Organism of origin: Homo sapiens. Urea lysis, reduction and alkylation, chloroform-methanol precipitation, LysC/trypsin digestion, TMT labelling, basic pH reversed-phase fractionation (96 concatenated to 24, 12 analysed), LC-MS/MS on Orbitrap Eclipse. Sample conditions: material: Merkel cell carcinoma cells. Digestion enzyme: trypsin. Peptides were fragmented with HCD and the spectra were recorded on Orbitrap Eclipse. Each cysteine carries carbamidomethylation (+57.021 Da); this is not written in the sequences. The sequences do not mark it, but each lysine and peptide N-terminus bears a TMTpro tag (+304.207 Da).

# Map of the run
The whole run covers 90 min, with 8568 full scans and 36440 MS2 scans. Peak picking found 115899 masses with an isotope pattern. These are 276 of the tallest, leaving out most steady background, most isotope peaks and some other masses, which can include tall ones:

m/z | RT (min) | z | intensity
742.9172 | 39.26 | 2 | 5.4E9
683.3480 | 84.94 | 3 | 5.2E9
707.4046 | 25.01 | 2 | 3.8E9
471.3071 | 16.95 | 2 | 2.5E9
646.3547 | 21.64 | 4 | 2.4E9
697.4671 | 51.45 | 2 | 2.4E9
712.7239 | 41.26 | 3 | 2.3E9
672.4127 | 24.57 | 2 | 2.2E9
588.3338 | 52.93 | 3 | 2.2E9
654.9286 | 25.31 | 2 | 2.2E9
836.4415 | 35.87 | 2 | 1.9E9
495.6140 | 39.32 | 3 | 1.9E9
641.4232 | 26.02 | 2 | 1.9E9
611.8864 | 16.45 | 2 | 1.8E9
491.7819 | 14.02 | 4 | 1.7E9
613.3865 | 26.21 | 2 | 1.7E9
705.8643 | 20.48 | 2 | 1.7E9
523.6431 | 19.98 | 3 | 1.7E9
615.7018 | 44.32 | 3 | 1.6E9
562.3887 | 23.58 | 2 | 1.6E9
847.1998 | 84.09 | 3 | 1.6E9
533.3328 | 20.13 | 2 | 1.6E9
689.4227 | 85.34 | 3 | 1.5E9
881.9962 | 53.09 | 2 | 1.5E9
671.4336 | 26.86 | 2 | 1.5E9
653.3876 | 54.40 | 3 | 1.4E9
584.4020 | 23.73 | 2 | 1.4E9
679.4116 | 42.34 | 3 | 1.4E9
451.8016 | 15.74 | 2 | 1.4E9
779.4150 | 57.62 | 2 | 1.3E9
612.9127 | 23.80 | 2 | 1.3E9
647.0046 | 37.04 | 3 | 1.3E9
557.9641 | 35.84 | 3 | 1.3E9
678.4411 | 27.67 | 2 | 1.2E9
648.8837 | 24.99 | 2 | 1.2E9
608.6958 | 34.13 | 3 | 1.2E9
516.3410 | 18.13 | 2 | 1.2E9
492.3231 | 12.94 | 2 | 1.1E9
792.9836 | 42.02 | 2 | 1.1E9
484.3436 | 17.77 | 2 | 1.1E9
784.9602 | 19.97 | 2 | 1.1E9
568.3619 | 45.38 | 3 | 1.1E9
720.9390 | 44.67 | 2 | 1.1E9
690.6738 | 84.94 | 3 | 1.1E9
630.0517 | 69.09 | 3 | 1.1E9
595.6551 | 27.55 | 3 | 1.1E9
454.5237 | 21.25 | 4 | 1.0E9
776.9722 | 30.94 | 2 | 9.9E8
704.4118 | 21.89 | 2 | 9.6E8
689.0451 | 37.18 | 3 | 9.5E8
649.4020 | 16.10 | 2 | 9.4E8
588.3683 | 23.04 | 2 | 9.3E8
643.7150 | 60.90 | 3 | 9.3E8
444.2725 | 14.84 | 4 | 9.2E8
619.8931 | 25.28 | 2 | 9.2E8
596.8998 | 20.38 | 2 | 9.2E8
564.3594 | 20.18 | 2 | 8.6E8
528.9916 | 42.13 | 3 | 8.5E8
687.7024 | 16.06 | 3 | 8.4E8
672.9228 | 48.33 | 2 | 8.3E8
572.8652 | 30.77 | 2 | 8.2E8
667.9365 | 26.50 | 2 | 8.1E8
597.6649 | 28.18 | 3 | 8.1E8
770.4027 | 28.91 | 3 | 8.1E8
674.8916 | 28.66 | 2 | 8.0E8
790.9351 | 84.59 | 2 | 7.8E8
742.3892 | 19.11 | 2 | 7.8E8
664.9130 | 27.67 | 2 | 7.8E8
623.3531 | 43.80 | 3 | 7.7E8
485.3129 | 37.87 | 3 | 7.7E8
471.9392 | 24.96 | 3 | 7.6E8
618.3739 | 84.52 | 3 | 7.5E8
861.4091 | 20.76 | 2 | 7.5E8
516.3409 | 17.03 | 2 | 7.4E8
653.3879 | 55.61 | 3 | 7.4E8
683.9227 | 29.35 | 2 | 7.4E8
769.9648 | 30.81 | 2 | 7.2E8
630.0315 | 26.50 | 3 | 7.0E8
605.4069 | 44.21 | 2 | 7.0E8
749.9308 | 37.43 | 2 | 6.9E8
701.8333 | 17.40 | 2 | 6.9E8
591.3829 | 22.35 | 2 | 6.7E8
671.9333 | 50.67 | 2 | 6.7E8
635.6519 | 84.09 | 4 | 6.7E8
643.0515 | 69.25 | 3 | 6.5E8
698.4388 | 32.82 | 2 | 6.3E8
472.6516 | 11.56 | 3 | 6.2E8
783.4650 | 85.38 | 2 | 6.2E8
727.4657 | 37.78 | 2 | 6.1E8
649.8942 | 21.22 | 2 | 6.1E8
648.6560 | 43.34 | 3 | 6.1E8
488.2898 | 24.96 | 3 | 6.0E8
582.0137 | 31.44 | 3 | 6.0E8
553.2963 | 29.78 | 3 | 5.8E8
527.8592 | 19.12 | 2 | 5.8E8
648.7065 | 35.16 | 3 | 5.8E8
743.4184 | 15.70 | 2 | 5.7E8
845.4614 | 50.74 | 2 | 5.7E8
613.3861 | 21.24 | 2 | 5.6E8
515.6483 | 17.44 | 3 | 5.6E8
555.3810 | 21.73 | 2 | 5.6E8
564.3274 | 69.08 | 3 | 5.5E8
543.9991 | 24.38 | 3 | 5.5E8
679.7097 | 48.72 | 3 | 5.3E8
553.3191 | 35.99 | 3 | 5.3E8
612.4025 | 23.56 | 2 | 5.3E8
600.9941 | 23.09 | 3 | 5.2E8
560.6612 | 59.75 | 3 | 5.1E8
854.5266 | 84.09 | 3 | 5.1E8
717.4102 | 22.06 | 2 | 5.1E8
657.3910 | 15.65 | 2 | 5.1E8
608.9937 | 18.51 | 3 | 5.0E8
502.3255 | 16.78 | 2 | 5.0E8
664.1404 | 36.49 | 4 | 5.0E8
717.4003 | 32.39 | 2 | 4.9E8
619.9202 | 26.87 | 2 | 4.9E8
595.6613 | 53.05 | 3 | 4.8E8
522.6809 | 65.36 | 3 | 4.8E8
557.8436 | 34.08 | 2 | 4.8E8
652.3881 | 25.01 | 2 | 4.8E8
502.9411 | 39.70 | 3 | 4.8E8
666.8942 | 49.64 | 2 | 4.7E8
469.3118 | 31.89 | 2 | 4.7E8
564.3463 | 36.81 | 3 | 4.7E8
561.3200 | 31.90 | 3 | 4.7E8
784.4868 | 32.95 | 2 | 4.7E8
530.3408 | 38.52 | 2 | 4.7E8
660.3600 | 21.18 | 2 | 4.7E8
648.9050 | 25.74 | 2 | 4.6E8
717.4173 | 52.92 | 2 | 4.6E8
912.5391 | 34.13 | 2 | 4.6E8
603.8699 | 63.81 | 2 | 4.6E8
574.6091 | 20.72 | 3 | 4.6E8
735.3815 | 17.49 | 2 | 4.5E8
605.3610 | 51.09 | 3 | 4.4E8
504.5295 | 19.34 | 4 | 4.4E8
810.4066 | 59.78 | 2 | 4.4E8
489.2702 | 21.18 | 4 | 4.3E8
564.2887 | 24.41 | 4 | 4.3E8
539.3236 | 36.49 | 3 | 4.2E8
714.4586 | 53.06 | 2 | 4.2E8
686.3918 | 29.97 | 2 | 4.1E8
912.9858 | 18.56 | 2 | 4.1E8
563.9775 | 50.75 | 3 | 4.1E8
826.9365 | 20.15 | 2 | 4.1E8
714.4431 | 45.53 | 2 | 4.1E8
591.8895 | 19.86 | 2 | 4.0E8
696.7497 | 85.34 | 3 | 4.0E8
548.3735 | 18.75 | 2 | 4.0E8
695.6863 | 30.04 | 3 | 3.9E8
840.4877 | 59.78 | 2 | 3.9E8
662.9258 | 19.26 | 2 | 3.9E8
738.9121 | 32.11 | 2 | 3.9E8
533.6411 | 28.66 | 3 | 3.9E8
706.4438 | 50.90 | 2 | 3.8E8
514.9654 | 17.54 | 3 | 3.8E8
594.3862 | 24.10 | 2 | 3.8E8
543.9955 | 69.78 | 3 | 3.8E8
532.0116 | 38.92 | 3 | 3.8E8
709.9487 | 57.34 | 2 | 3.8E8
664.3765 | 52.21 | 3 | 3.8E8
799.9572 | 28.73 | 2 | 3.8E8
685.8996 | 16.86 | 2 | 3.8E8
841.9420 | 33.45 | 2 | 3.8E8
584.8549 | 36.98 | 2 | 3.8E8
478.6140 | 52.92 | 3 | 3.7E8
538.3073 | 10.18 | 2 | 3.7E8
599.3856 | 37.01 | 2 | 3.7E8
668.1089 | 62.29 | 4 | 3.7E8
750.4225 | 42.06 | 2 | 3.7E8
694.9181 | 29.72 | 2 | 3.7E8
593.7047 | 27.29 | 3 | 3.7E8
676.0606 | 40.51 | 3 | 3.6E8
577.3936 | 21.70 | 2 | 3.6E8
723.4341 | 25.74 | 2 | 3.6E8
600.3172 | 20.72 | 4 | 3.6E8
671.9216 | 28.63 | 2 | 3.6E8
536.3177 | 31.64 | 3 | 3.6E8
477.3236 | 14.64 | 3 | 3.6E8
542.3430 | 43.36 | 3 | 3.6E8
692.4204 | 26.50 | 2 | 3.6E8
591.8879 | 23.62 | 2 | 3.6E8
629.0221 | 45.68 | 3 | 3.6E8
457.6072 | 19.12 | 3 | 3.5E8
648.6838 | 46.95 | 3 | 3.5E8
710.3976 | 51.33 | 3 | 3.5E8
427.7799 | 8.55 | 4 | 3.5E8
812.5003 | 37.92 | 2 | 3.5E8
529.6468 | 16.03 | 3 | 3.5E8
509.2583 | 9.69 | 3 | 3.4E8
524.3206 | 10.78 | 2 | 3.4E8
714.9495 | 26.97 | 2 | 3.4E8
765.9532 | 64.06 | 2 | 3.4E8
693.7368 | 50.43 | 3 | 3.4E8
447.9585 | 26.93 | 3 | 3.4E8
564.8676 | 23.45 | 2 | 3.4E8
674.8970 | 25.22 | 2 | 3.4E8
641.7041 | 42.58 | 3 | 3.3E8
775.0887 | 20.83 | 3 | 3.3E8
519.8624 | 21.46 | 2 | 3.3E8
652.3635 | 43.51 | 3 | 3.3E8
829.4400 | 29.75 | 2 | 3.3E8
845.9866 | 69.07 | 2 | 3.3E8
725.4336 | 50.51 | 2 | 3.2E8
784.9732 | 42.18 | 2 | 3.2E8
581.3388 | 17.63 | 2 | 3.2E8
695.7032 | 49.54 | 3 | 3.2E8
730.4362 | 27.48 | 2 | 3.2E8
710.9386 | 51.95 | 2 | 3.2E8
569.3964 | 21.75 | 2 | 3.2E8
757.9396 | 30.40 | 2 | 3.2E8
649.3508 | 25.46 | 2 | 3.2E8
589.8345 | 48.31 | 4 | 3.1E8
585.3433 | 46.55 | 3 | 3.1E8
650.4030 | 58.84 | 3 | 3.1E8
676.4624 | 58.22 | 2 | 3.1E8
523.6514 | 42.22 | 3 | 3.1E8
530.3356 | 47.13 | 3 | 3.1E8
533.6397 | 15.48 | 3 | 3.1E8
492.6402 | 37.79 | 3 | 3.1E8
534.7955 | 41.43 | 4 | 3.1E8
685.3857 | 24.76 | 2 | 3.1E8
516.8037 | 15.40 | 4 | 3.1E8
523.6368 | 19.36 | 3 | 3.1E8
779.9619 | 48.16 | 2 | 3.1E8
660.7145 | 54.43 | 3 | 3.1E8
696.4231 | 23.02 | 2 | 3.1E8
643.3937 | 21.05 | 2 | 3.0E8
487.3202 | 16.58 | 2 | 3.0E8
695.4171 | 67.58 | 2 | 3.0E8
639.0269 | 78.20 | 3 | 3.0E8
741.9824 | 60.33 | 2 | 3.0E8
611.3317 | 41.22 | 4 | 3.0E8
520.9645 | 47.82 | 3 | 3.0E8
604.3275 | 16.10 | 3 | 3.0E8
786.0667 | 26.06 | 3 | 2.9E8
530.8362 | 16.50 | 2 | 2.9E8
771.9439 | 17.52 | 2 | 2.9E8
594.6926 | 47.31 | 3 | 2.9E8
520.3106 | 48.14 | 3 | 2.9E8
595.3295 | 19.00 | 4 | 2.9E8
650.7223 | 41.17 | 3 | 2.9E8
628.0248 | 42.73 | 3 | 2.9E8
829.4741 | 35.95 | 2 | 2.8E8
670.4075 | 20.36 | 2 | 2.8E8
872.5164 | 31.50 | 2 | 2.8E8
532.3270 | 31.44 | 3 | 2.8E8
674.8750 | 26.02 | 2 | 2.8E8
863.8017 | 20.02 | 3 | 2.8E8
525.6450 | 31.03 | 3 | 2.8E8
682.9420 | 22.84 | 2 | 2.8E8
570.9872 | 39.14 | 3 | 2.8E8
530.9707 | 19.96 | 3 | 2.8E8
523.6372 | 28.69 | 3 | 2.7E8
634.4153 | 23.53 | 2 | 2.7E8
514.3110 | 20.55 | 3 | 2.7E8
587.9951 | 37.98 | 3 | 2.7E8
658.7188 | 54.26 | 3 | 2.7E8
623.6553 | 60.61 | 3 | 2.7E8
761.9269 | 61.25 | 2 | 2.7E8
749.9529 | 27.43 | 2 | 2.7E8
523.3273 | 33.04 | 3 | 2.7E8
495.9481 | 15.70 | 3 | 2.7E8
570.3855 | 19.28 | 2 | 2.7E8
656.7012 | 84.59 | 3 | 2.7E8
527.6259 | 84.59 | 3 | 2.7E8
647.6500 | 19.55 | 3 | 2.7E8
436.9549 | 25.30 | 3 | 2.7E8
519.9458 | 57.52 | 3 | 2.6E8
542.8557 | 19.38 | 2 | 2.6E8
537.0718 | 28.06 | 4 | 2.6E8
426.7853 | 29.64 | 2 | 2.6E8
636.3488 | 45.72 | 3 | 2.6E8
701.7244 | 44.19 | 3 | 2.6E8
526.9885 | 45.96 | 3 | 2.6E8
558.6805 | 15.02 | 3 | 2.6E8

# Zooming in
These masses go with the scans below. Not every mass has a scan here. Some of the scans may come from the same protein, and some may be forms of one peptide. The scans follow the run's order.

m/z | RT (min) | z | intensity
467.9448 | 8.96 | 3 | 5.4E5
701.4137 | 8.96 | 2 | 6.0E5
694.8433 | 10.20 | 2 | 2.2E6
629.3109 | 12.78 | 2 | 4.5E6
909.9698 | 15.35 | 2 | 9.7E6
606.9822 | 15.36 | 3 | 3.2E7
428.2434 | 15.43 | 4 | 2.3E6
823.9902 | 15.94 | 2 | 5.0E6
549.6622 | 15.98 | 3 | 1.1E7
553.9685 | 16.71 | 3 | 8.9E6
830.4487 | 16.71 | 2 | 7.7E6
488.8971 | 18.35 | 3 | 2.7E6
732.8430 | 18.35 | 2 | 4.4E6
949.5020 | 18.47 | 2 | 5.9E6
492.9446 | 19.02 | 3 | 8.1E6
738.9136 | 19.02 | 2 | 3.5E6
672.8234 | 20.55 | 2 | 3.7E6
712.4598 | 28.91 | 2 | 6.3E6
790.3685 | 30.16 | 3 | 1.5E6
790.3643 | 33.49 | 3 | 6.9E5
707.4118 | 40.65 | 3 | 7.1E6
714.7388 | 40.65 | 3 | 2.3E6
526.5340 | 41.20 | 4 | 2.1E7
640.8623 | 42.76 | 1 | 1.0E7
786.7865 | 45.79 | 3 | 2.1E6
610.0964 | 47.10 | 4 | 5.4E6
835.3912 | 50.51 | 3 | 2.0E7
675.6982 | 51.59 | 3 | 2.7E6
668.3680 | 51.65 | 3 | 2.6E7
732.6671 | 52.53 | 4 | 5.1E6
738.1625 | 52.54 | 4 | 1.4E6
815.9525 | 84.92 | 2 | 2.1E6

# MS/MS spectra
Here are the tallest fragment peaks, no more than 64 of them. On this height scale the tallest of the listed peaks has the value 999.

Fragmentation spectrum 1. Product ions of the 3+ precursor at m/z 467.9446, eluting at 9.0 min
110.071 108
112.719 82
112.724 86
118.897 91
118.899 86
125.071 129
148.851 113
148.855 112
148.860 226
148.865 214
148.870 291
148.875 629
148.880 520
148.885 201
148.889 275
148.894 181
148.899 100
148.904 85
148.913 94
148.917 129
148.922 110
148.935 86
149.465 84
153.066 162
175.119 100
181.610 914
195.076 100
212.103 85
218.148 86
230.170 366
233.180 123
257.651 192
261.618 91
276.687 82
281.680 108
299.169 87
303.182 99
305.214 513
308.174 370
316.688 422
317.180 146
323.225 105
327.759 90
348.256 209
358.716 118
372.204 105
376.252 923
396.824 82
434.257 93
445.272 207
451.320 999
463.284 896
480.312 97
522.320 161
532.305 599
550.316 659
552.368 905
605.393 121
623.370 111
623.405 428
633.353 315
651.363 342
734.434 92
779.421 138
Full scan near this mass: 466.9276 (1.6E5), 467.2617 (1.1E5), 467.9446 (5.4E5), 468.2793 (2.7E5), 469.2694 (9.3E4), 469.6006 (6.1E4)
Fragment matches: y1 = 451.320 | b1 = 376.252 | y2 = 552.368 | b2 = 463.284 | b3 = 550.316 | b3-H2O = 532.305 | tag ion = 305.214 | y3 = 623.405 | b4 = 651.363 | b4-H2O = 633.353 | a1 = 348.256 | b2-H2O = 445.272 | a3 = 522.320 | b5 = 779.421 | y3-H2O = 605.393 | a4 = 623.370 | y4-NH3 = 734.434 | y2^2+ = 276.687
ID: ASSTQATK (prob. 99%)
Source protein: U4/U6 small nuclear ribonucleoprotein Prp4 (PRPF4, O43172)

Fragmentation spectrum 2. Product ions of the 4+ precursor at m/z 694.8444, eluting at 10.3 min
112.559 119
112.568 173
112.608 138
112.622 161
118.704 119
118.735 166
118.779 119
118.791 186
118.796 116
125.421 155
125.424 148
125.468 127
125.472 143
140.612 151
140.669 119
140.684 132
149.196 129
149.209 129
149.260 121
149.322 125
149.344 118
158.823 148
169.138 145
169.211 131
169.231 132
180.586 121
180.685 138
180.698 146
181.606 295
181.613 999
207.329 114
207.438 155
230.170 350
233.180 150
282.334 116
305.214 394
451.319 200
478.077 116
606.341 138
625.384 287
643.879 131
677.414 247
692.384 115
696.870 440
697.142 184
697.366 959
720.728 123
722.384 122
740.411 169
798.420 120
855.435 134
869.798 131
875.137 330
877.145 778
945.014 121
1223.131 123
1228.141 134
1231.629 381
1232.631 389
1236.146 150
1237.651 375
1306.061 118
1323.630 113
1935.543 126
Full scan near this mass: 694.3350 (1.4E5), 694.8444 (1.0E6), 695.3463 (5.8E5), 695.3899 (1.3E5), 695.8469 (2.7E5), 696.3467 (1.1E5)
Fragment matches: no assignments
ID: unidentified

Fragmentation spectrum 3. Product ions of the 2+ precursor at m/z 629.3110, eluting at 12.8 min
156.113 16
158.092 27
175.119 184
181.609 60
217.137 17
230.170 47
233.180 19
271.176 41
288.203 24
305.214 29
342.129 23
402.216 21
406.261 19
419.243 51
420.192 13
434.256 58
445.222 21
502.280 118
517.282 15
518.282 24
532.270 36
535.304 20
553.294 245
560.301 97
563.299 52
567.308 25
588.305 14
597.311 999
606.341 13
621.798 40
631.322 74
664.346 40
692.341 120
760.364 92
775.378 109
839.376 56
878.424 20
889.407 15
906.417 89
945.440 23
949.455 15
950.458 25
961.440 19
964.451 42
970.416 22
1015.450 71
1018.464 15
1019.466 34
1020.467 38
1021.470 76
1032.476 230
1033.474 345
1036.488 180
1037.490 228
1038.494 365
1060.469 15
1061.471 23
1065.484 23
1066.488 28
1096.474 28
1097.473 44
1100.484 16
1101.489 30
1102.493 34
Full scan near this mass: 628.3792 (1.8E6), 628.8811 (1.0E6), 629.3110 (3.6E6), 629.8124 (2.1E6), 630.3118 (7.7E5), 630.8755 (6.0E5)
Fragment matches: p-CH4SO^2+ = 597.311 | y1 = 175.119 | b3 = 692.341 | y4-CH4SO = 502.280 | b4-CH4SO = 775.378 | y6-CH4SO = 760.364 | b5-CH4SO = 906.417 | y5-CH4SO = 631.322 | b1 = 434.256 | b4 = 839.376 | b2 = 563.299 | y3 = 419.243 | y2-NH3 = 271.176 | a3 = 664.346 | tag ion = 305.214 | b6-H2O isotope = 1066.488 | y1-NH3 = 158.092 | y2 = 288.203 | b6-H2O = 1065.484 | b5 = 970.416 | y3-NH3 = 402.216 | a2 = 535.304 | a1 = 406.261
ID: EEEM[Oxidation]MIR (prob. 99%)
Source protein: Splicing factor, proline- and glutamine-rich (SFPQ, P23246)

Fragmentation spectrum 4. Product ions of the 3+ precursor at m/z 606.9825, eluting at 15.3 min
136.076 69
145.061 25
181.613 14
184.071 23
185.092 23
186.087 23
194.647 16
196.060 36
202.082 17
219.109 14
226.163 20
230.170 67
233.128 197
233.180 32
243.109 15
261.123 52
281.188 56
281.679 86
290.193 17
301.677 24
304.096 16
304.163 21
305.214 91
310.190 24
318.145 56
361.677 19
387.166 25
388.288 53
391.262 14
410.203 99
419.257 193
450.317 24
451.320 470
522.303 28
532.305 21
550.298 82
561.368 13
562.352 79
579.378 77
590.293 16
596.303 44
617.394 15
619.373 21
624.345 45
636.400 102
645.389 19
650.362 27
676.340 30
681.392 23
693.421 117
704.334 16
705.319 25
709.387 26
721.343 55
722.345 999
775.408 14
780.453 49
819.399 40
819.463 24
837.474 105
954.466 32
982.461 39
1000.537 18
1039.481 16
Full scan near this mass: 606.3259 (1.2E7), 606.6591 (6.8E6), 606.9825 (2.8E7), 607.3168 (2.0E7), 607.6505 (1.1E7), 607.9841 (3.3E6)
Fragment matches: b4 = 722.345 | y1 = 451.320 | internal PY-CO = 233.128 | b1 = 419.257 | y4 = 693.421 | y6 = 837.474 | y3 = 636.400 | tag ion = 305.214 | y2-NH3^2+ = 281.679 | b2 = 550.298 | y2-NH3 = 562.352 | y2 = 579.378 | immonium Y = 136.076 | internal PYG = 318.145 | internal PY = 261.123 | y5 = 780.453 | b5 = 819.399 | b6 = 982.461 | a6 = 954.466 | a2 = 522.303 | internal GS = 145.061 | b4-NH3 = 705.319 | y3-NH3^2+ = 310.190 | y6-H2O = 819.463 | internal GQ = 186.087 | internal GSG-H2O = 184.071 | y3-NH3 = 619.373 | y1^2+ = 226.163 | y7 = 1000.537 | internal GSG = 202.082 | y2^2+ = 290.193 | internal MGD = 304.096 | b4-H2O = 704.334 | b3-NH3 = 590.293 | b7 = 1039.481 | internal GGQ = 243.109 | a1 = 391.262 | y2-H2O = 561.368
ID: NMGDPYGSGGQK (prob. 99%)
Source protein: Splicing factor, proline- and glutamine-rich (SFPQ, P23246)

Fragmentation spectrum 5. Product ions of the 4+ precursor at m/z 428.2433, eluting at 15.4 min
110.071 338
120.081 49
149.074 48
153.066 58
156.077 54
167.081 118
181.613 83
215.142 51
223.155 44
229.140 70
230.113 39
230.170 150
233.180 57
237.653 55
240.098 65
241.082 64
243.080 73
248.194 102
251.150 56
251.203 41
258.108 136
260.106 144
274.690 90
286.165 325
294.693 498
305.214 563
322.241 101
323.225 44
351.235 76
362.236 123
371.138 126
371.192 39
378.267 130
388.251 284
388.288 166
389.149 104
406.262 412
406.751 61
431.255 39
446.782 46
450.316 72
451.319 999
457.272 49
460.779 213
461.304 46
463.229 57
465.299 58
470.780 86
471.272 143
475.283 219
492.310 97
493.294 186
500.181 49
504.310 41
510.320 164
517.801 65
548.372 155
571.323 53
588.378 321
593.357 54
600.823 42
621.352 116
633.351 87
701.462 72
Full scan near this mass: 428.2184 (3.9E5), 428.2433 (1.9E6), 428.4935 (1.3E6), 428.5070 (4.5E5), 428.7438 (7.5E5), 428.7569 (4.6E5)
Fragment matches: y1 = 451.319 | tag ion = 305.214 | y2^2+ = 294.693 | b1 = 406.262 | immonium H = 110.071 | y2 = 588.378 | b2-H2O = 475.283 | b2 = 493.294 | internal QM = 260.106 | y5-NH3^2+ = 471.272 | internal QE = 258.108 | a1 = 378.267 | internal MQE-H2O = 371.138 | b3 = 621.352 | internal MQE = 389.149 | y5-H2O^2+ = 470.780 | y3^2+ = 351.235 | y3 = 701.462 | internal QE-H2O = 240.098 | y4-H2O^2+ = 406.751 | a2 = 465.299 | internal LH = 251.150 | a3 = 593.357 | internal LH-CO = 223.155 | y7-NH3^2+ = 600.823 | internal QEL = 371.192 | internal QE-CO = 230.113
ID: TSQMQELHK (prob. 99%)
Source protein: U4/U6 small nuclear ribonucleoprotein Prp4 (PRPF4, O43172)

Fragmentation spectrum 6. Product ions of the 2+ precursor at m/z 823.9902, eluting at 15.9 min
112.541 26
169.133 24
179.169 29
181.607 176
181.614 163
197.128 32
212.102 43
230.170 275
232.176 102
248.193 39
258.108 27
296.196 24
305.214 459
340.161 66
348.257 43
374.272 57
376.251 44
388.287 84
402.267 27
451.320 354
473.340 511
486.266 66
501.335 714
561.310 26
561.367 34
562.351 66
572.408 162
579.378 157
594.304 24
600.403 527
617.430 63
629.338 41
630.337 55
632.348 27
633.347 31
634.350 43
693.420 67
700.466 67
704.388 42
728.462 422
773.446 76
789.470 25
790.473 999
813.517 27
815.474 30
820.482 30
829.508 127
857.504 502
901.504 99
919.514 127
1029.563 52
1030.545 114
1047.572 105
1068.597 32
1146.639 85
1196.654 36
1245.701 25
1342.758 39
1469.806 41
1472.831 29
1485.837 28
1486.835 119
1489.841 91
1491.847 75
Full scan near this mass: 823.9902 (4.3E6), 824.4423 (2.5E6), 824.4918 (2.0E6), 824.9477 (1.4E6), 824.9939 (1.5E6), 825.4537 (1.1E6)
Fragment matches: y4 = 790.473 | b2 = 501.335 | b3 = 600.403 | a2 = 473.340 | b5 = 857.504 | tag ion = 305.214 | b4 = 728.462 | y1 = 451.320 | a3 = 572.408 | y2 = 579.378 | y5 = 919.514 | a5 = 829.508 | y6-NH3 = 1030.545 | y6 = 1047.572 | y5-H2O = 901.504 | y7 = 1146.639 | y4-NH3 = 773.446 | y3 = 693.420 | a4 = 700.466 | y2-NH3 = 562.351 | internal PNQ = 340.161 | a1 = 374.272 | y6-H2O = 1029.563 | internal PN = 212.102 | b8 = 1196.654 | y2-H2O = 561.367 | b7 = 1068.597 | p-NH3^2+ = 815.474 | b1 = 402.267 | internal QE = 258.108 | y8 = 1245.701
ID: PVVQEPNQK (prob. 99%)
Source protein: Large ribosomal subunit protein bL19m (MRPL19, P49406)

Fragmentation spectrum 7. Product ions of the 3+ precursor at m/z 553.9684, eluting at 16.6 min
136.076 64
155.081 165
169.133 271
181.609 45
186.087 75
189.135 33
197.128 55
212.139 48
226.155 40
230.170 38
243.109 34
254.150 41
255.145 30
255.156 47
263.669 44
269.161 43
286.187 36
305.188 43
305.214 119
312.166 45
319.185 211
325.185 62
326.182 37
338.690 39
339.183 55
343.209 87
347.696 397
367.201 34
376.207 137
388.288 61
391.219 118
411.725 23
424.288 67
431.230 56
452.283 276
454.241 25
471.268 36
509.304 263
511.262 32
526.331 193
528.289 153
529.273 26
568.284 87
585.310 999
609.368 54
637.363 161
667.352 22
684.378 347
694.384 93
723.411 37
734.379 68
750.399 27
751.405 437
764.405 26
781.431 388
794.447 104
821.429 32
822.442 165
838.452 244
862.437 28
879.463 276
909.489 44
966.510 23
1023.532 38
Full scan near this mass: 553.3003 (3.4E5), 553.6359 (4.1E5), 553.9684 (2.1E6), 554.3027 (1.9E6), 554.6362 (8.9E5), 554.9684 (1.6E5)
Fragment matches: y6 = 585.310 | b5 = 751.405 | y8 = 781.431 | y7 = 684.378 | b1 = 452.283 | b7 = 879.463 | internal PV-CO = 169.133 | b2 = 509.304 | y9 = 838.452 | internal GP = 155.081 | b6 = 822.442 | b3 = 637.363 | y5 = 528.289 | tag ion = 305.214 | y8^2+ = 391.219 | a6 = 794.447 | b4 = 694.384 | y6-NH3 = 568.284 | y3 = 343.209 | internal GQ = 186.087 | b5-NH3 = 734.379 | a1 = 424.288 | internal AGPV = 325.185 | internal PV = 197.128 | a3 = 609.368 | y10 = 909.489 | y2-NH3 = 269.161 | internal GPV = 254.150 | y12 = 1023.532 | a5 = 723.411 | y3-NH3 = 326.182 | y2 = 286.187 | y4 = 471.268 | internal GQG = 243.109 | y1 = 189.135 | y5-NH3 = 511.262 | y9-NH3 = 821.429 | b7-NH3 = 862.437 | y8-NH3 = 764.405 | y4-NH3 = 454.241 | y11 = 966.510 | y7-NH3 = 667.352
ID: FGQGGAGPVGGQGPR[Methyl] (prob. 90%)
Source protein: Splicing factor, proline- and glutamine-rich (SFPQ, P23246)

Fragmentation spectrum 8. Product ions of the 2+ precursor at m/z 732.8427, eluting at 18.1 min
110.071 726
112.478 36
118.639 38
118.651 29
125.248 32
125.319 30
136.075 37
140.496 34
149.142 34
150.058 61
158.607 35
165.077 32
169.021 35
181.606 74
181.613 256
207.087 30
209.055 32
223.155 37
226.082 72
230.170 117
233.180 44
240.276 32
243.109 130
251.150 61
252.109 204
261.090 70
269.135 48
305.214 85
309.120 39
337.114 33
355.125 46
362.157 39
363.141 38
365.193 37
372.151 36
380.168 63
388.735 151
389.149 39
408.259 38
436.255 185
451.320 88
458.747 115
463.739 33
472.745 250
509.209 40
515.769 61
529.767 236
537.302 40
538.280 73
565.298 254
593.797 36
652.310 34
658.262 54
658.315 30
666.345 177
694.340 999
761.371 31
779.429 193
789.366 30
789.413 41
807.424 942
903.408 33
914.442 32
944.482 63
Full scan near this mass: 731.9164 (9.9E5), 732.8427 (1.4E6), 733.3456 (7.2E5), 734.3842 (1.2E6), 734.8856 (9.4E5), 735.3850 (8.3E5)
Fragment matches: b3 = 694.340 | b4 = 807.424 | immonium H = 110.071 | b2 = 565.298 | b5^2+ = 472.745 | b6^2+ = 529.767 | internal HN = 252.109 | a4 = 779.429 | b1 = 436.255 | a3 = 666.345 | internal NQ = 243.109 | tag ion = 305.214 | y2-H2O = 261.090 | b5 = 944.482 | internal HNQ = 380.168 | internal LH = 251.150 | y1 = 150.058 | y5 = 658.262 | b4-H2O = 789.413 | a2 = 537.302 | internal HNQE = 509.209 | y3-H2O = 389.149 | a1 = 408.259 | internal LHN = 365.193 | internal LH-CO = 223.155 | b7^2+ = 593.797 | internal NQE = 372.151 | b5-H2O^2+ = 463.739 | b8^2+ = 658.315
ID: MEELHNQEM (prob. 99%)
Source protein: Splicing factor, proline- and glutamine-rich (SFPQ, P23246)

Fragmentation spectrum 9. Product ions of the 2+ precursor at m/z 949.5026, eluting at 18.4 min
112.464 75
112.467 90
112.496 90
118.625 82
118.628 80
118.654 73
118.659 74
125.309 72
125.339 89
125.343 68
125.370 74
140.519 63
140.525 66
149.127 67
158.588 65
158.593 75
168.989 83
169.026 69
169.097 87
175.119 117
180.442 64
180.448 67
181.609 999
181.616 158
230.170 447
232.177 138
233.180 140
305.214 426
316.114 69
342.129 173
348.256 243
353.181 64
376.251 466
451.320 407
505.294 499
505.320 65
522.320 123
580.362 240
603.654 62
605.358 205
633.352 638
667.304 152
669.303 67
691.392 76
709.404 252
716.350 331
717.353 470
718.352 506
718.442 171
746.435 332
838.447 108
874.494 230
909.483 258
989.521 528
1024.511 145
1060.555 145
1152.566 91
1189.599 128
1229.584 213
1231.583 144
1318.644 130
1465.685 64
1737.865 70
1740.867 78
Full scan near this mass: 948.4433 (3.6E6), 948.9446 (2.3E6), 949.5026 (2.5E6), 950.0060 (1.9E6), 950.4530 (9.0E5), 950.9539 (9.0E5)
Fragment matches: b3 = 633.352 | b6 = 989.521 | b2 = 505.294 | b1 = 376.251 | tag ion = 305.214 | y1 = 451.320 | b4 = 746.435 | y5 = 909.483 | y3 = 709.404 | a1 = 348.256 | y2 = 580.362 | b5 = 874.494 | a3 = 605.358 | a4 = 718.442 | y6 = 1024.511 | b7 = 1060.555 | b9 = 1318.644 | b8 = 1189.599 | y4 = 838.447 | y7 = 1152.566 | y3-H2O = 691.392 | internal DAE = 316.114
ID: AEQLQDAEEEK (prob. 99%)
Source protein: Thioredoxin-related transmembrane protein 4 (TMX4, Q9H1E5)

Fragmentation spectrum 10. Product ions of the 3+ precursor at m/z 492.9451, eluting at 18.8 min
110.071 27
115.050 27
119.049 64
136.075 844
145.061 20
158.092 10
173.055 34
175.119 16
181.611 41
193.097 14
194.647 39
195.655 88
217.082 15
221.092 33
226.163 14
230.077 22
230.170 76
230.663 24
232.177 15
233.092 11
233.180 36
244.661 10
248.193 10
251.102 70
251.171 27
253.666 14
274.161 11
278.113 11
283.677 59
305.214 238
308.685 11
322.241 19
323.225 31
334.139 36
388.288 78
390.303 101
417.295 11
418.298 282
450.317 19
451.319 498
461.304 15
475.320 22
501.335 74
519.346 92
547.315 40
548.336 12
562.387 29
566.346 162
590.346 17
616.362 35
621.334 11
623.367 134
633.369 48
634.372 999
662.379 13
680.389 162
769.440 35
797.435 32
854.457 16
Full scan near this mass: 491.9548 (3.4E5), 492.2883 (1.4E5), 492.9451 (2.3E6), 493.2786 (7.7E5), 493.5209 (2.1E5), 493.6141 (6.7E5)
Fragment matches: b3 = 634.372 | immonium Y = 136.075 | y1 = 451.319 | b1 = 418.298 | tag ion = 305.214 | y4 = 680.389 | y2 = 566.346 | y3 = 623.367 | a1 = 390.303 | b2 = 519.346 | b2-H2O = 501.335 | y2^2+ = 283.677 | b3-H2O = 616.362 | a4 = 769.440 | internal GD = 173.055 | internal YG = 221.092 | b4 = 797.435 | internal GG = 115.050 | internal GGD = 230.077 | internal GD-CO = 145.061 | b5 = 854.457 | internal TD = 217.082 | internal YG-CO = 193.097 | y1^2+ = 226.163 | y4-H2O = 662.379 | y2-H2O = 548.336 | internal YGG = 278.113
ID: ITDYGGDK (prob. 99%)
Source protein: U5 small nuclear ribonucleoprotein 200 kDa helicase (SNRNP200, O75643)

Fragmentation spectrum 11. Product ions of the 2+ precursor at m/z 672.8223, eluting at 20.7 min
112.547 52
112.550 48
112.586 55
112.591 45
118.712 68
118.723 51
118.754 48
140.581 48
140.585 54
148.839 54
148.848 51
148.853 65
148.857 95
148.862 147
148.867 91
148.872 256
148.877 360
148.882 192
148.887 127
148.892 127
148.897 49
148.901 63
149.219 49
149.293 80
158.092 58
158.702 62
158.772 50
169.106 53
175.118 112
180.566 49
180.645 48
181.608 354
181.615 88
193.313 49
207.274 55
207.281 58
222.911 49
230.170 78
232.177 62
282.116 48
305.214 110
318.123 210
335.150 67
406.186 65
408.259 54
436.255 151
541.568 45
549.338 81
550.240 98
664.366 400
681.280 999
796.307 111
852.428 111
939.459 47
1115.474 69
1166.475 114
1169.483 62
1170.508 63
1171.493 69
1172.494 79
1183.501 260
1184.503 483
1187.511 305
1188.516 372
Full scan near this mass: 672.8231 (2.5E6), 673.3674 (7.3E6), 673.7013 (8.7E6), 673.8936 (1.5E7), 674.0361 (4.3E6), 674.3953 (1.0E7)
Fragment matches: y6 = 681.280 | b3 = 664.366 | y2-NH3 = 318.123 | b1 = 436.255 | y1 = 175.118 | b5 = 852.428 | y7 = 796.307 | tag ion = 305.214 | y5 = 550.240 | b2 = 549.338 | y2 = 335.150 | y3 = 406.186 | y1-NH3 = 158.092 | a1 = 408.259 | b6 = 939.459
ID: MIDMGSACR (prob. 99%)
Source protein: Kinesin-like protein KIF2C (KIF2C, Q99661)

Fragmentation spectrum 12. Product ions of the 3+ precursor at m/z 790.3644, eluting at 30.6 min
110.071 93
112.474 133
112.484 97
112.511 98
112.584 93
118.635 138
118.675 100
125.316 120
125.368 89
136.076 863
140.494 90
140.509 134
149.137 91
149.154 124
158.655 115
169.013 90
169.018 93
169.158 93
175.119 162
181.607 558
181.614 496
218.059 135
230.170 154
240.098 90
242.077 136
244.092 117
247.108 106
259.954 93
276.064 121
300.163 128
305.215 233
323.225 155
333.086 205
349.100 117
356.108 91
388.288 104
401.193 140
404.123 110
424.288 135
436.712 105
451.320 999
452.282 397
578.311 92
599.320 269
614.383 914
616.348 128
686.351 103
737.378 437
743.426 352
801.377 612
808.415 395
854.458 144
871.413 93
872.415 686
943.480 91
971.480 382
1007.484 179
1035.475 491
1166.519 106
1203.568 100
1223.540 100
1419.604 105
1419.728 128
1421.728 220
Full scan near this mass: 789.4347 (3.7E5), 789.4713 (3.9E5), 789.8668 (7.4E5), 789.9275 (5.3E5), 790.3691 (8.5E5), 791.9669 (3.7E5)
Fragment matches: y1 = 451.320 | y2 = 614.383 | immonium Y = 136.076 | b5 = 872.415 | b4 = 801.377 | b6 = 1035.475 | b4-CH4SO = 737.378 | b1 = 452.282 | b5-CH4SO = 808.415 | b6-CH4SO = 971.480 | y3 = 743.426 | b2 = 599.320 | tag ion = 305.215 | internal GCD = 333.086 | a6 = 1007.484 | y4-NH3 = 854.458 | internal GC = 218.059 | a1 = 424.288 | internal CD = 276.064 | internal MGC = 349.100 | internal DQ = 244.092 | internal CDQ = 404.123 | b7 = 1166.519 | b3 = 686.351 | b8 = 1223.540 | y7 = 1203.568
ID: FM[Oxidation]SDAYMGCDQEYK (prob. 99%)
Source protein: U5 small nuclear ribonucleoprotein 200 kDa helicase (SNRNP200, O75643)

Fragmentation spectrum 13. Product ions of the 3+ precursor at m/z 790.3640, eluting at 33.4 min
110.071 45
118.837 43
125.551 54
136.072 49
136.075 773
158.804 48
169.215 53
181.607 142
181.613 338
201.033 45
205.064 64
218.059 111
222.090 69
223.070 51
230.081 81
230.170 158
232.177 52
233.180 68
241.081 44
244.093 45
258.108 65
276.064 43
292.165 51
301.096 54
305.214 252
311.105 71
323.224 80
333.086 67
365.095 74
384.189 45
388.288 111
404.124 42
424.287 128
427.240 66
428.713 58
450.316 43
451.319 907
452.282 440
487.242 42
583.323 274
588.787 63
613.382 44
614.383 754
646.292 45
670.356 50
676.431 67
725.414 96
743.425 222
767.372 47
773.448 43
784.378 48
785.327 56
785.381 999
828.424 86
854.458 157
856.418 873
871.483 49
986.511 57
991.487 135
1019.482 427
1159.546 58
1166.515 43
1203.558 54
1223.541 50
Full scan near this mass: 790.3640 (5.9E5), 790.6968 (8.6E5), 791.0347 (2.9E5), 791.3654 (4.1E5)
The same precursor as scan 12, but 3 min later. A modification may sit on another residue here, which would move the fragments between the two sites. The peaks in common include that scan's b1, b7, b8, y1, y2, y3 and y7.
Fragment matches: b4 = 785.381 | y1 = 451.319 | b5 = 856.418 | immonium Y = 136.075 | y2 = 614.383 | b1 = 452.282 | b6 = 1019.482 | b2 = 583.323 | tag ion = 305.214 | y3 = 743.425 | y4-NH3 = 854.458 | a6 = 991.487 | a1 = 424.287 | internal GC = 218.059 | y3-H2O = 725.414 | a5 = 828.424 | internal M[Oxidation]GC = 365.095 | internal YM[Oxidation] = 311.105 | internal GCD = 333.086 | y4-H2O^2+ = 427.240 | internal QE = 258.108 | internal M[Oxidation]G = 205.064 | b8-CH4SO = 1159.546 | y5 = 986.511 | y7 = 1203.558 | b3 = 670.356 | b8 = 1223.541 | y4 = 871.483 | b4-H2O = 767.372 | internal DQ = 244.093 | internal CD = 276.064 | b7 = 1166.515 | internal CDQ = 404.124
ID: FMSDAYM[Oxidation]GCDQEYK (prob. 99%)
Source protein: U5 small nuclear ribonucleoprotein 200 kDa helicase (SNRNP200, O75643)

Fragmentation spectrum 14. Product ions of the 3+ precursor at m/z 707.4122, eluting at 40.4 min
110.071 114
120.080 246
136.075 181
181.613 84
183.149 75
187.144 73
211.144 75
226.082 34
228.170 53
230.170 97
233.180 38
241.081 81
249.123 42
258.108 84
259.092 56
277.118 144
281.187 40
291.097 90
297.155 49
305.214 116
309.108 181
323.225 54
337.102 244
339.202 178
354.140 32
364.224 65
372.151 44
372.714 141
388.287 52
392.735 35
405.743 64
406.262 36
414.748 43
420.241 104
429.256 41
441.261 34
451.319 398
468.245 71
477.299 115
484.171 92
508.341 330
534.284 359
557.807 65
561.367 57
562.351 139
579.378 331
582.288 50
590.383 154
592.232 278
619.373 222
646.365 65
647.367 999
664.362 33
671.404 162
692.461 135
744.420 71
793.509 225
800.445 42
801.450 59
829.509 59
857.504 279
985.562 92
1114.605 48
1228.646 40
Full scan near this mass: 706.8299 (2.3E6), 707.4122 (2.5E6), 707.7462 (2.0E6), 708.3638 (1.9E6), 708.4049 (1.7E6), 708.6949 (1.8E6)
Fragment matches: b3 = 647.367 | y1 = 451.319 | b2 = 534.284 | y2 = 579.378 | b5 = 857.504 | y4 = 793.509 | a3 = 619.373 | internal PLQ = 339.202 | y2-NH3 = 562.351 | y3 = 692.461 | tag ion = 305.214 | b1 = 420.241 | b6 = 985.562 | internal QE = 258.108 | internal LP-CO = 183.149 | internal LP = 211.144 | b4 = 744.420 | internal PLQE = 468.245 | a5 = 829.509 | y2-H2O = 561.367 | internal PLQEN = 582.288 | b7 = 1114.605 | internal QEN = 372.151 | b8 = 1228.646 | internal QEN-H2O = 354.140
ID: DNLPLQENVTIQK (prob. 99%)
Source protein: Kinesin-like protein KIF2C (KIF2C, Q99661)

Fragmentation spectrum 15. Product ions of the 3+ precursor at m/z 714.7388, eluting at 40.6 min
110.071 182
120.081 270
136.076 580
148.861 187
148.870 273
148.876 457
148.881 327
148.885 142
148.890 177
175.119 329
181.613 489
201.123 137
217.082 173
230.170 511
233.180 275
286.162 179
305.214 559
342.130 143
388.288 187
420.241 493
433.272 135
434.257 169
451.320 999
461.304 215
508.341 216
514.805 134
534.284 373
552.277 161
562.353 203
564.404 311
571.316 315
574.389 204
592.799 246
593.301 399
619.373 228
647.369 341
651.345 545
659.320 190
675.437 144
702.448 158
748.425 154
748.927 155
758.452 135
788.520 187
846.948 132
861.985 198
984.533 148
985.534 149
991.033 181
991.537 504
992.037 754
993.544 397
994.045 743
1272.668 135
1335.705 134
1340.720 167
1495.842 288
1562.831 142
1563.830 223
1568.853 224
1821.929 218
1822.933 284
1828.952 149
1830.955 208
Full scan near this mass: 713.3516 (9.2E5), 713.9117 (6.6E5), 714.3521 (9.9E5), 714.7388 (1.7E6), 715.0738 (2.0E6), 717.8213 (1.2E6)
Fragment matches: y1 = 451.320 | tag ion = 305.214 | b1 = 420.241 | b2 = 534.284 | b3 = 647.369 | y10 = 1495.842 | a3 = 619.373 | b11 = 1563.830 | y2-NH3 = 562.353 | y12^2+ = 861.985 | y10^2+ isotope = 748.927 | y10^2+ = 748.425 | y3-NH3 = 675.437
ID: DNLPLQENVTIQK, carrying a sodium ion in place of a proton (+21.982 Da) at an undetermined site (prob. 25%); alternatively another sequence or form (prob. 75%)
Source protein: Kinesin-like protein KIF2C (KIF2C, Q99661), if the peptide is right

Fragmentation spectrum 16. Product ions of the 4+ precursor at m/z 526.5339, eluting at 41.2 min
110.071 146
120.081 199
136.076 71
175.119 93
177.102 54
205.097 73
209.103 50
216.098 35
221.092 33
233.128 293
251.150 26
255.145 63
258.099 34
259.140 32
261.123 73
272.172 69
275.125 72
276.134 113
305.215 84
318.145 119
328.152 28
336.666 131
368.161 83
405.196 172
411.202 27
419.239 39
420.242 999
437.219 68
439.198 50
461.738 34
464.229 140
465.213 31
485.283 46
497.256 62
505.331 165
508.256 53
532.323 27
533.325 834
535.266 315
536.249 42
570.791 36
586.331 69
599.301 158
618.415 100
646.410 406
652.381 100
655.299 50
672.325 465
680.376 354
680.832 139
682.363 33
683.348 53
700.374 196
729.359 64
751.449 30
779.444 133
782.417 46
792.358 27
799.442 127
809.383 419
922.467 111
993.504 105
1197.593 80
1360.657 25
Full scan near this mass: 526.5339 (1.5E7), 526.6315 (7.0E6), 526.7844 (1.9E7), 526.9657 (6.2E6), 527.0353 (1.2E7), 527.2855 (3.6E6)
Fragment matches: b1 = 420.242 | b2 = 533.325 | y6 = 672.325 | y7 = 809.383 | b3 = 646.410 | y5 = 535.266 | internal PY-CO = 233.128 | immonium F = 120.081 | y7^2+ = 405.196 | a2 = 505.331 | y11^2+ = 599.301 | immonium H = 110.071 | y4 = 464.229 | y12^2+ = 680.832 | y6^2+ = 336.666 | internal PYG = 318.145 | internal GFA = 276.134 | y8 = 922.467 | y9 = 993.504 | a3 = 618.415 | y1 = 175.119 | tag ion = 305.215 | internal YGF = 368.161 | y11 = 1197.593 | internal PY = 261.123 | internal GF = 205.097 | internal HH = 275.125 | immonium Y = 136.076 | y13^2+ = 729.359 | y9^2+ = 497.256 | internal GF-CO = 177.102 | internal YGFA = 439.198 | y6-NH3 = 655.299 | internal HA = 209.103 | internal PYGFA = 536.249 | y10^2+ = 570.791 | y8^2+ = 461.738 | internal YG = 221.092 | y2-NH3 = 259.140 | internal PYGF = 465.213 | y6-NH3^2+ = 328.152 | y7-NH3 = 792.358 | internal IH = 251.150 | y12 = 1360.657
ID: DLLPYGFAIHHAGMTR (prob. 99%)
Source protein: U5 small nuclear ribonucleoprotein 200 kDa helicase (SNRNP200, O75643)

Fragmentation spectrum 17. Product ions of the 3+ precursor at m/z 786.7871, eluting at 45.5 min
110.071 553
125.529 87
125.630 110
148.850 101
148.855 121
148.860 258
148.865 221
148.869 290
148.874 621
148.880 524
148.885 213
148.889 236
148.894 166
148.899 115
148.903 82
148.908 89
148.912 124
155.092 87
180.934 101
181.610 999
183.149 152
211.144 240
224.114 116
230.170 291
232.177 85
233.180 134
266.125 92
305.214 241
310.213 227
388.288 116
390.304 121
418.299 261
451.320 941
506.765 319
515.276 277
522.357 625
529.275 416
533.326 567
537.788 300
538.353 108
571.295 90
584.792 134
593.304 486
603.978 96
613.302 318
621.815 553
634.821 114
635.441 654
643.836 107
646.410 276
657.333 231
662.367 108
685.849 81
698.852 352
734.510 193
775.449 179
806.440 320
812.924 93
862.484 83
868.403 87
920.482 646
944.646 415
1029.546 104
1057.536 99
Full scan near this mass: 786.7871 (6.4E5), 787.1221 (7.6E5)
Fragment matches: y1 = 451.320 | y3 = 635.441 | b5 = 920.482 | y2 = 522.357 | b2 = 533.326 | immonium H = 110.071 | b8^2+ = 621.815 | b7^2+ = 593.304 | b6^2+ = 529.275 | y6 = 944.646 | b10-H2O^2+ = 698.852 | b4 = 806.440 | b8-NH3^2+ = 613.302 | b3 = 646.410 | b1 = 418.299 | tag ion = 305.214 | internal PL = 211.144 | b9^2+ = 657.333 | internal PLV = 310.213 | y4 = 734.510 | internal PL-CO = 183.149 | b7-NH3^2+ = 584.792 | a1 = 390.304 | a6 = 1029.546 | b6 = 1057.536 | b12^2+ = 812.924 | internal HQ = 266.125
ID: IDICNHQGATPLVLAK (prob. 99%)
Source protein: Ankyrin repeat domain-containing protein 46 (ANKRD46, Q86W74)

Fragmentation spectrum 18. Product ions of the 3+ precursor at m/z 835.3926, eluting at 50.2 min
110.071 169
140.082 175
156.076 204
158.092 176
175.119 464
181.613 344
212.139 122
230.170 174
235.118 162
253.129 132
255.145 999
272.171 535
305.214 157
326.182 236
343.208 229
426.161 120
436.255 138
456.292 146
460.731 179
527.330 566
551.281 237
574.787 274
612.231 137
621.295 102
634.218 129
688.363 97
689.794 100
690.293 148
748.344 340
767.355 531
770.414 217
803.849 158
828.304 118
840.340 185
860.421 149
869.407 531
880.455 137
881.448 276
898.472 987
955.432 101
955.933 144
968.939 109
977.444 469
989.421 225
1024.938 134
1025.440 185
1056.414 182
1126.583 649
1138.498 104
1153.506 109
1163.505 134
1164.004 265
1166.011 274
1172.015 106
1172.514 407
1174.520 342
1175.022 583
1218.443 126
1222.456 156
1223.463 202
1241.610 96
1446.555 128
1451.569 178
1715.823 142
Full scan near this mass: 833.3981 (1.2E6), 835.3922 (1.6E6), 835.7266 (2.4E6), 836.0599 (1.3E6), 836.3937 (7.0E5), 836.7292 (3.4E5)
Fragment matches: y2-NH3 = 255.145 | y9 = 898.472 | y11 = 1126.583 | y5 = 527.330 | y2 = 272.171 | b4 = 767.355 | y16^2+ = 869.407 | y18^2+ = 977.444 | y1 = 175.119 | y14^2+ = 748.344 | y9-NH3 = 881.448 | b2 = 551.281 | y3-NH3 = 326.182 | y3 = 343.208 | y8 = 770.414 | y1-NH3 = 158.092 | tag ion = 305.214 | y4 = 456.292 | b1 = 436.255 | y18-NH3^2+ = 968.939
ID: MDTDLETMDLDQGGEALAPR with a sodium ion in place of a proton (+21.982 Da); the site is not settled (prob. 90%)
Source protein: U5 small nuclear ribonucleoprotein 200 kDa helicase (SNRNP200, O75643)

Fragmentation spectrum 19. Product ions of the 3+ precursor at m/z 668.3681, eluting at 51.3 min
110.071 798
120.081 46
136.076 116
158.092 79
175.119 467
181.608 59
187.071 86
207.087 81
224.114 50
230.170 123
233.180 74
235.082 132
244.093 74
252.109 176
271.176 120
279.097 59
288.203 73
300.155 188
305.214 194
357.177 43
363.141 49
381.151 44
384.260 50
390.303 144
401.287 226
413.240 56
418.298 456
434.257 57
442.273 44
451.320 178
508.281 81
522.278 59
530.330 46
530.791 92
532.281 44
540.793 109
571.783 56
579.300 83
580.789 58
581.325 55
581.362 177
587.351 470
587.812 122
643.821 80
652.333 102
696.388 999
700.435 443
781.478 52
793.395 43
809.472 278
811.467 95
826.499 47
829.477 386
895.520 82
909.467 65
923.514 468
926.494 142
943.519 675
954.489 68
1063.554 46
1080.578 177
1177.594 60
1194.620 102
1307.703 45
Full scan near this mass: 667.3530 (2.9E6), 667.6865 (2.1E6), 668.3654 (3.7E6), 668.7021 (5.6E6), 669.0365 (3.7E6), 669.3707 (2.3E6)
Fragment matches: b3 = 696.388 | immonium H = 110.071 | y8 = 943.519 | y5 = 587.351 | b5 = 923.514 | y1 = 175.119 | b1 = 418.298 | y6 = 700.435 | y7 = 829.477 | b4 = 809.472 | y3 = 401.287 | tag ion = 305.214 | internal EIG = 300.155 | b2 = 581.362 | y9 = 1080.578 | internal NH = 252.109 | a1 = 390.303 | y8-NH3 = 926.494 | b7^2+ = 587.812 | y2-NH3 = 271.176 | immonium Y = 136.076 | y9^2+ = 540.793 | y10 = 1194.620 | b8^2+ = 652.333 | y7-H2O = 811.467 | b6^2+ = 530.791 | internal GE = 187.071 | b7-NH3^2+ = 579.300 | a5 = 895.520 | b8-NH3^2+ = 643.821 | y1-NH3 = 158.092 | internal NE = 244.093 | y2 = 288.203 | y10-NH3 = 1177.594 | internal YD = 279.097 | b6-NH3^2+ = 522.278 | internal IGEL = 413.240 | a4 = 781.478 | y3-NH3 = 384.260 | internal NH-CO = 224.114 | internal HNE-H2O = 363.141 | y4 = 530.330 | y9-NH3 = 1063.554 | y11 = 1307.703 | y9-NH3^2+ = 532.281 | internal HNE = 381.151 | internal NEI = 357.177 | y13^2+ = 793.395
ID: LYDLNHNEIGELIR (prob. 99%)
Source protein: U5 small nuclear ribonucleoprotein 200 kDa helicase (SNRNP200, O75643)

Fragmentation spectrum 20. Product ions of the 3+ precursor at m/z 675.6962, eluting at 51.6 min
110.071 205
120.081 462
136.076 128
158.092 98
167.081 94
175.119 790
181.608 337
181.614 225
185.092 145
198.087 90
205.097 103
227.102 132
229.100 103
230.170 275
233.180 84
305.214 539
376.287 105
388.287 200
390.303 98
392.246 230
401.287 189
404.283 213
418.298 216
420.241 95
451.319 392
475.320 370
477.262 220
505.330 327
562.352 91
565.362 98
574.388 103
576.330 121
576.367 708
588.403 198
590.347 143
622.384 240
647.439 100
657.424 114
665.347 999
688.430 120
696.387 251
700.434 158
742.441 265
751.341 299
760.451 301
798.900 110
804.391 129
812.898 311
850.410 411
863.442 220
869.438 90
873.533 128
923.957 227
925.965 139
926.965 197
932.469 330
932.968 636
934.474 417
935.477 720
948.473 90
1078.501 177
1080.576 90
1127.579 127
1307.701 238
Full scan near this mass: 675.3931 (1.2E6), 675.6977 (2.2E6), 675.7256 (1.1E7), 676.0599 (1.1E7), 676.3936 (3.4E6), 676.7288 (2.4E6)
Relative to scan 19, this peptide measures about 21.98 Da heavier. Shared peaks include that scan's b1, y1, y3, y6, y9 and y11. Shifted by that mass, divided by the ion's charge: scan 19's y13^2+ to 804.391.
Fragment matches: y1 = 175.119 | tag ion = 305.214 | b11^2+ = 812.898 | y11 = 1307.701 | b1 = 418.298 | immonium H = 110.071 | y3 = 401.287 | y6 = 700.434 | y13^2+ = 804.391 | immonium Y = 136.076 | y1-NH3 = 158.092 | a1 = 390.303 | b12^2+ = 869.438 | y9 = 1080.576
ID: LYDLNHNEIGELIR + a sodium ion in place of a proton (+21.982 Da) (site open) (prob. 90%)
Source protein: U5 small nuclear ribonucleoprotein 200 kDa helicase (SNRNP200, O75643)

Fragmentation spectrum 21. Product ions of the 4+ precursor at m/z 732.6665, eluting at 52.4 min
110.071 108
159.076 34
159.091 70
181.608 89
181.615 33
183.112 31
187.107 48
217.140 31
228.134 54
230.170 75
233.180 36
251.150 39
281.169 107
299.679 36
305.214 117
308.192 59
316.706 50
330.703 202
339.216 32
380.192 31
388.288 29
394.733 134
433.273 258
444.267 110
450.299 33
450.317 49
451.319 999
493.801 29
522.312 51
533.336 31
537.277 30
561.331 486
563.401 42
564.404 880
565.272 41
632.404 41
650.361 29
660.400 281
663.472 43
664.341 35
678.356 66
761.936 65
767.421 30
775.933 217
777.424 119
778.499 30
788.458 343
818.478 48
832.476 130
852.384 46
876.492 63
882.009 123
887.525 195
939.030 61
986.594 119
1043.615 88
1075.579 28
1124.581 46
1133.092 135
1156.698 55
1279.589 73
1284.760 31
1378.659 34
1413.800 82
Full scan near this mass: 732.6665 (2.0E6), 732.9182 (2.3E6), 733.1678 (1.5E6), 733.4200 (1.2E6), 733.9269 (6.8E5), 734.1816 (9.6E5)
Fragment matches: y1 = 451.319 | y2 = 564.404 | b2 = 561.331 | b4 = 788.458 | b3 = 660.400 | b1 = 433.273 | b11^2+ = 775.933 | b5 = 887.525 | b18^2+ = 1133.092 | b12^2+ = 832.476 | b13^2+ = 882.009 | b6 = 986.594 | tag ion = 305.214 | immonium H = 110.071 | b7 = 1043.615 | b10 = 1413.800 | y5-NH3 = 876.492 | b14^2+ = 939.030 | b8 = 1156.698 | internal QV = 228.134 | b18-NH3^2+ = 1124.581 | y3 = 663.472 | a3 = 632.404 | internal HL = 251.150 | internal SA = 159.076 | internal EHL = 380.192 | b9 = 1284.760 | a2 = 533.336 | b11-NH3^2+ = 767.421 | y4 = 778.499 | b17^2+ = 1075.579
ID: QQVQVVGLQEHLVNSADDVIK (prob. 99%)
Source protein: Kinesin-like protein KIF2C (KIF2C, Q99661)

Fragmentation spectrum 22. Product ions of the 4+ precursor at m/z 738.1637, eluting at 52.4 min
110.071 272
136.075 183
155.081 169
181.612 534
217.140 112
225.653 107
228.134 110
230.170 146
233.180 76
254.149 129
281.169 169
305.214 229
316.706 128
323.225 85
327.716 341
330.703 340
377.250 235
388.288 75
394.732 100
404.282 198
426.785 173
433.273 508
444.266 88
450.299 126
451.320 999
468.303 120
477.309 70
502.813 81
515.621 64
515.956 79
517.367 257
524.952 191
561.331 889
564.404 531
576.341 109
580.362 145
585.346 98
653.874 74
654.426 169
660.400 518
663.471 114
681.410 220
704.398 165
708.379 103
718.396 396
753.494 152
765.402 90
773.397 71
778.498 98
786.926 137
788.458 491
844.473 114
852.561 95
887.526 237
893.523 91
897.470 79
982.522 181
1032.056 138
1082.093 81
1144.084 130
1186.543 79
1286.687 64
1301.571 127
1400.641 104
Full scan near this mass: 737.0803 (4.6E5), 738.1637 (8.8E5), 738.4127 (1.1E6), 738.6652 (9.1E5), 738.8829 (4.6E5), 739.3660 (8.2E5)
Against scan 21, the neutral mass is about 21.99 Da heavier. The peaks in common include that scan's b2, b3, b4, b5, y1, y2, y3 and y4. Shifted by that mass, divided by the ion's charge: scan 21's b18^2+ to 1144.084.
Fragment matches: y1 = 451.320 | b2 = 561.331 | y2 = 564.404 | b3 = 660.400 | b1 = 433.273 | b4 = 788.458 | immonium H = 110.071 | b5 = 887.526 | tag ion = 305.214 | y15^2+ = 982.522 | y16^2+ = 1032.056 | b18^2+ = 1144.084 | y3 = 663.471 | internal QV = 228.134 | y4 = 778.498 | y13^2+ = 897.470 | y9 = 1286.687
ID: QQVQVVGLQEHLVNSADDVIK and a sodium ion in place of a proton (+21.982 Da), position not fixed by the fragments (prob. 90%)
Source protein: Kinesin-like protein KIF2C (KIF2C, Q99661)

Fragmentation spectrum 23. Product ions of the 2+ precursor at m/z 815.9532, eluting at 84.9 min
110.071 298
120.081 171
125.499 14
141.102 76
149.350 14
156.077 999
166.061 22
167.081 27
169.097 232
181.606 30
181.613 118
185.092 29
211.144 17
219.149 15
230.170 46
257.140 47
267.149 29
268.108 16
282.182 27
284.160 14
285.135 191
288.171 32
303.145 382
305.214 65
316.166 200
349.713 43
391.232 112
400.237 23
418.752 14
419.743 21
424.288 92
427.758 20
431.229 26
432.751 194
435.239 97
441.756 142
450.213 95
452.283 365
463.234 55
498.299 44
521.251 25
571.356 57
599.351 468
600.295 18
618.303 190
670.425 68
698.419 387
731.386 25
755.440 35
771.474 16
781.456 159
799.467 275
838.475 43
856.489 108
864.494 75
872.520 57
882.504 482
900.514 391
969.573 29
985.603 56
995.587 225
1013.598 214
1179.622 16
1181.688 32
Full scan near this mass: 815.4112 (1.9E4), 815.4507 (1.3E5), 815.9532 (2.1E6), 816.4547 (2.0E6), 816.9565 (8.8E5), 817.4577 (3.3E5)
Fragment matches: y1 = 156.077 | b5-H2O = 882.504 | b2 = 599.351 | b5 = 900.514 | b3 = 698.419 | y2 = 303.145 | b1 = 452.283 | immonium H = 110.071 | b4 = 799.467 | internal PA = 169.097 | b6-H2O = 995.587 | b6 = 1013.598 | internal PAF = 316.166 | y2-H2O = 285.135 | y5 = 618.303 | immonium F = 120.081 | b4-H2O = 781.456 | y3 = 450.213 | a1 = 424.288 | internal PA-CO = 141.102 | a3 = 670.425 | tag ion = 305.214 | a2 = 571.356 | a5 = 872.520 | a6 = 985.603 | internal PAFF = 463.234 | b8 = 1181.688 | internal LPA = 282.182 | y6 = 731.386 | y4 = 521.251 | internal LP = 211.144 | y10 = 1179.622 | a4 = 771.474
ID: FFVTTLPAFFH (prob. 99%)
Source protein: Thioredoxin-related transmembrane protein 4 (TMX4, Q9H1E5)

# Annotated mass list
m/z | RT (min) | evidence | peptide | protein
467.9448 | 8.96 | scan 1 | ASSTQATK | PRPF4
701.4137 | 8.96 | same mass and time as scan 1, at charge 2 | ASSTQATK | PRPF4
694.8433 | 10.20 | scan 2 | unassigned | -
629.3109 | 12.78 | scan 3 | EEEM[Oxidation]MIR | SFPQ
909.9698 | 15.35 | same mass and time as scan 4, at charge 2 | NMGDPYGSGGQK | SFPQ
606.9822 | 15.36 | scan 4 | NMGDPYGSGGQK | SFPQ
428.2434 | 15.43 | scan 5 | TSQMQELHK | PRPF4
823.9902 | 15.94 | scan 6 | PVVQEPNQK | MRPL19
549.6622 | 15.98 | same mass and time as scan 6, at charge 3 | PVVQEPNQK | MRPL19
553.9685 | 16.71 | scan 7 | FGQGGAGPVGGQGPR[Methyl] | SFPQ
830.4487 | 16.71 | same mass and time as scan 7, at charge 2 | FGQGGAGPVGGQGPR[Methyl] | SFPQ
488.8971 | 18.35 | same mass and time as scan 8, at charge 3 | MEELHNQEM | SFPQ
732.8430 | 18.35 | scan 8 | MEELHNQEM | SFPQ
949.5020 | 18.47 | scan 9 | AEQLQDAEEEK | TMX4
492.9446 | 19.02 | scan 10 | ITDYGGDK | SNRNP200
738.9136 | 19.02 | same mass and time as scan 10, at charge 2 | ITDYGGDK | SNRNP200
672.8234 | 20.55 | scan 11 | MIDMGSACR | KIF2C
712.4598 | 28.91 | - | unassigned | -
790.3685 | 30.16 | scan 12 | FM[Oxidation]SDAYMGCDQEYK | SNRNP200
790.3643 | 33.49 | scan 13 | FMSDAYM[Oxidation]GCDQEYK | SNRNP200
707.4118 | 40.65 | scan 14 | DNLPLQENVTIQK | KIF2C
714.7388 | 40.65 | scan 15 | DNLPLQENVTIQK plus a sodium ion in place of a proton (+21.982 Da), site not determined (only a guess) | KIF2C, if the peptide is right
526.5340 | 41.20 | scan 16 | DLLPYGFAIHHAGMTR | SNRNP200
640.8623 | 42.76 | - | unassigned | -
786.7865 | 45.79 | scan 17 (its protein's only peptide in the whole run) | IDICNHQGATPLVLAK | ANKRD46 (rests on one peptide)
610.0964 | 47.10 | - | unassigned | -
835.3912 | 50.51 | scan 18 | MDTDLETMDLDQGGEALAPR + a sodium ion in place of a proton (+21.982 Da) (site open) | SNRNP200
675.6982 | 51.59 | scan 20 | LYDLNHNEIGELIR and a sodium ion in place of a proton (+21.982 Da), position not fixed by the fragments | SNRNP200
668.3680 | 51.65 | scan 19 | LYDLNHNEIGELIR | SNRNP200
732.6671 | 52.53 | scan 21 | QQVQVVGLQEHLVNSADDVIK | KIF2C
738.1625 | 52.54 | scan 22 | QQVQVVGLQEHLVNSADDVIK plus a sodium ion in place of a proton (+21.982 Da), site not determined | KIF2C
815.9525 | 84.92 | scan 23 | FFVTTLPAFFH | TMX4

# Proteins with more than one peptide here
- Scans 1 and 5: 2 peptides of U4/U6 small nuclear ribonucleoprotein Prp4 (PRPF4, O43172). These scans cover residues 6-13 and 208-216 of its 522 residues.
- Scans 3, 4, 7 and 8: 4 peptides of Splicing factor, proline- and glutamine-rich (SFPQ, P23246). These scans cover residues 549-557, 575-581, 619-630 and 667-681 of its 707 residues.
- Scans 9 and 23: 2 peptides of Thioredoxin-related transmembrane protein 4 (TMX4, Q9H1E5). These scans cover residues 103-113 and 238-248 of its 349 residues.
- Scans 10, 12, 13, 16, 18, 19 and 20: 5 peptides of U5 small nuclear ribonucleoprotein 200 kDa helicase (SNRNP200, O75643). These scans cover residues 179-186, 387-406, 776-791, 1153-1166 and 2108-2121 of its 2136 residues.
- Scans 11, 14, 21 and 22: 3 peptides of Kinesin-like protein KIF2C (KIF2C, Q99661). These scans cover residues 78-90 and 427-456 of its 725 residues. Scan 15 may belong here too.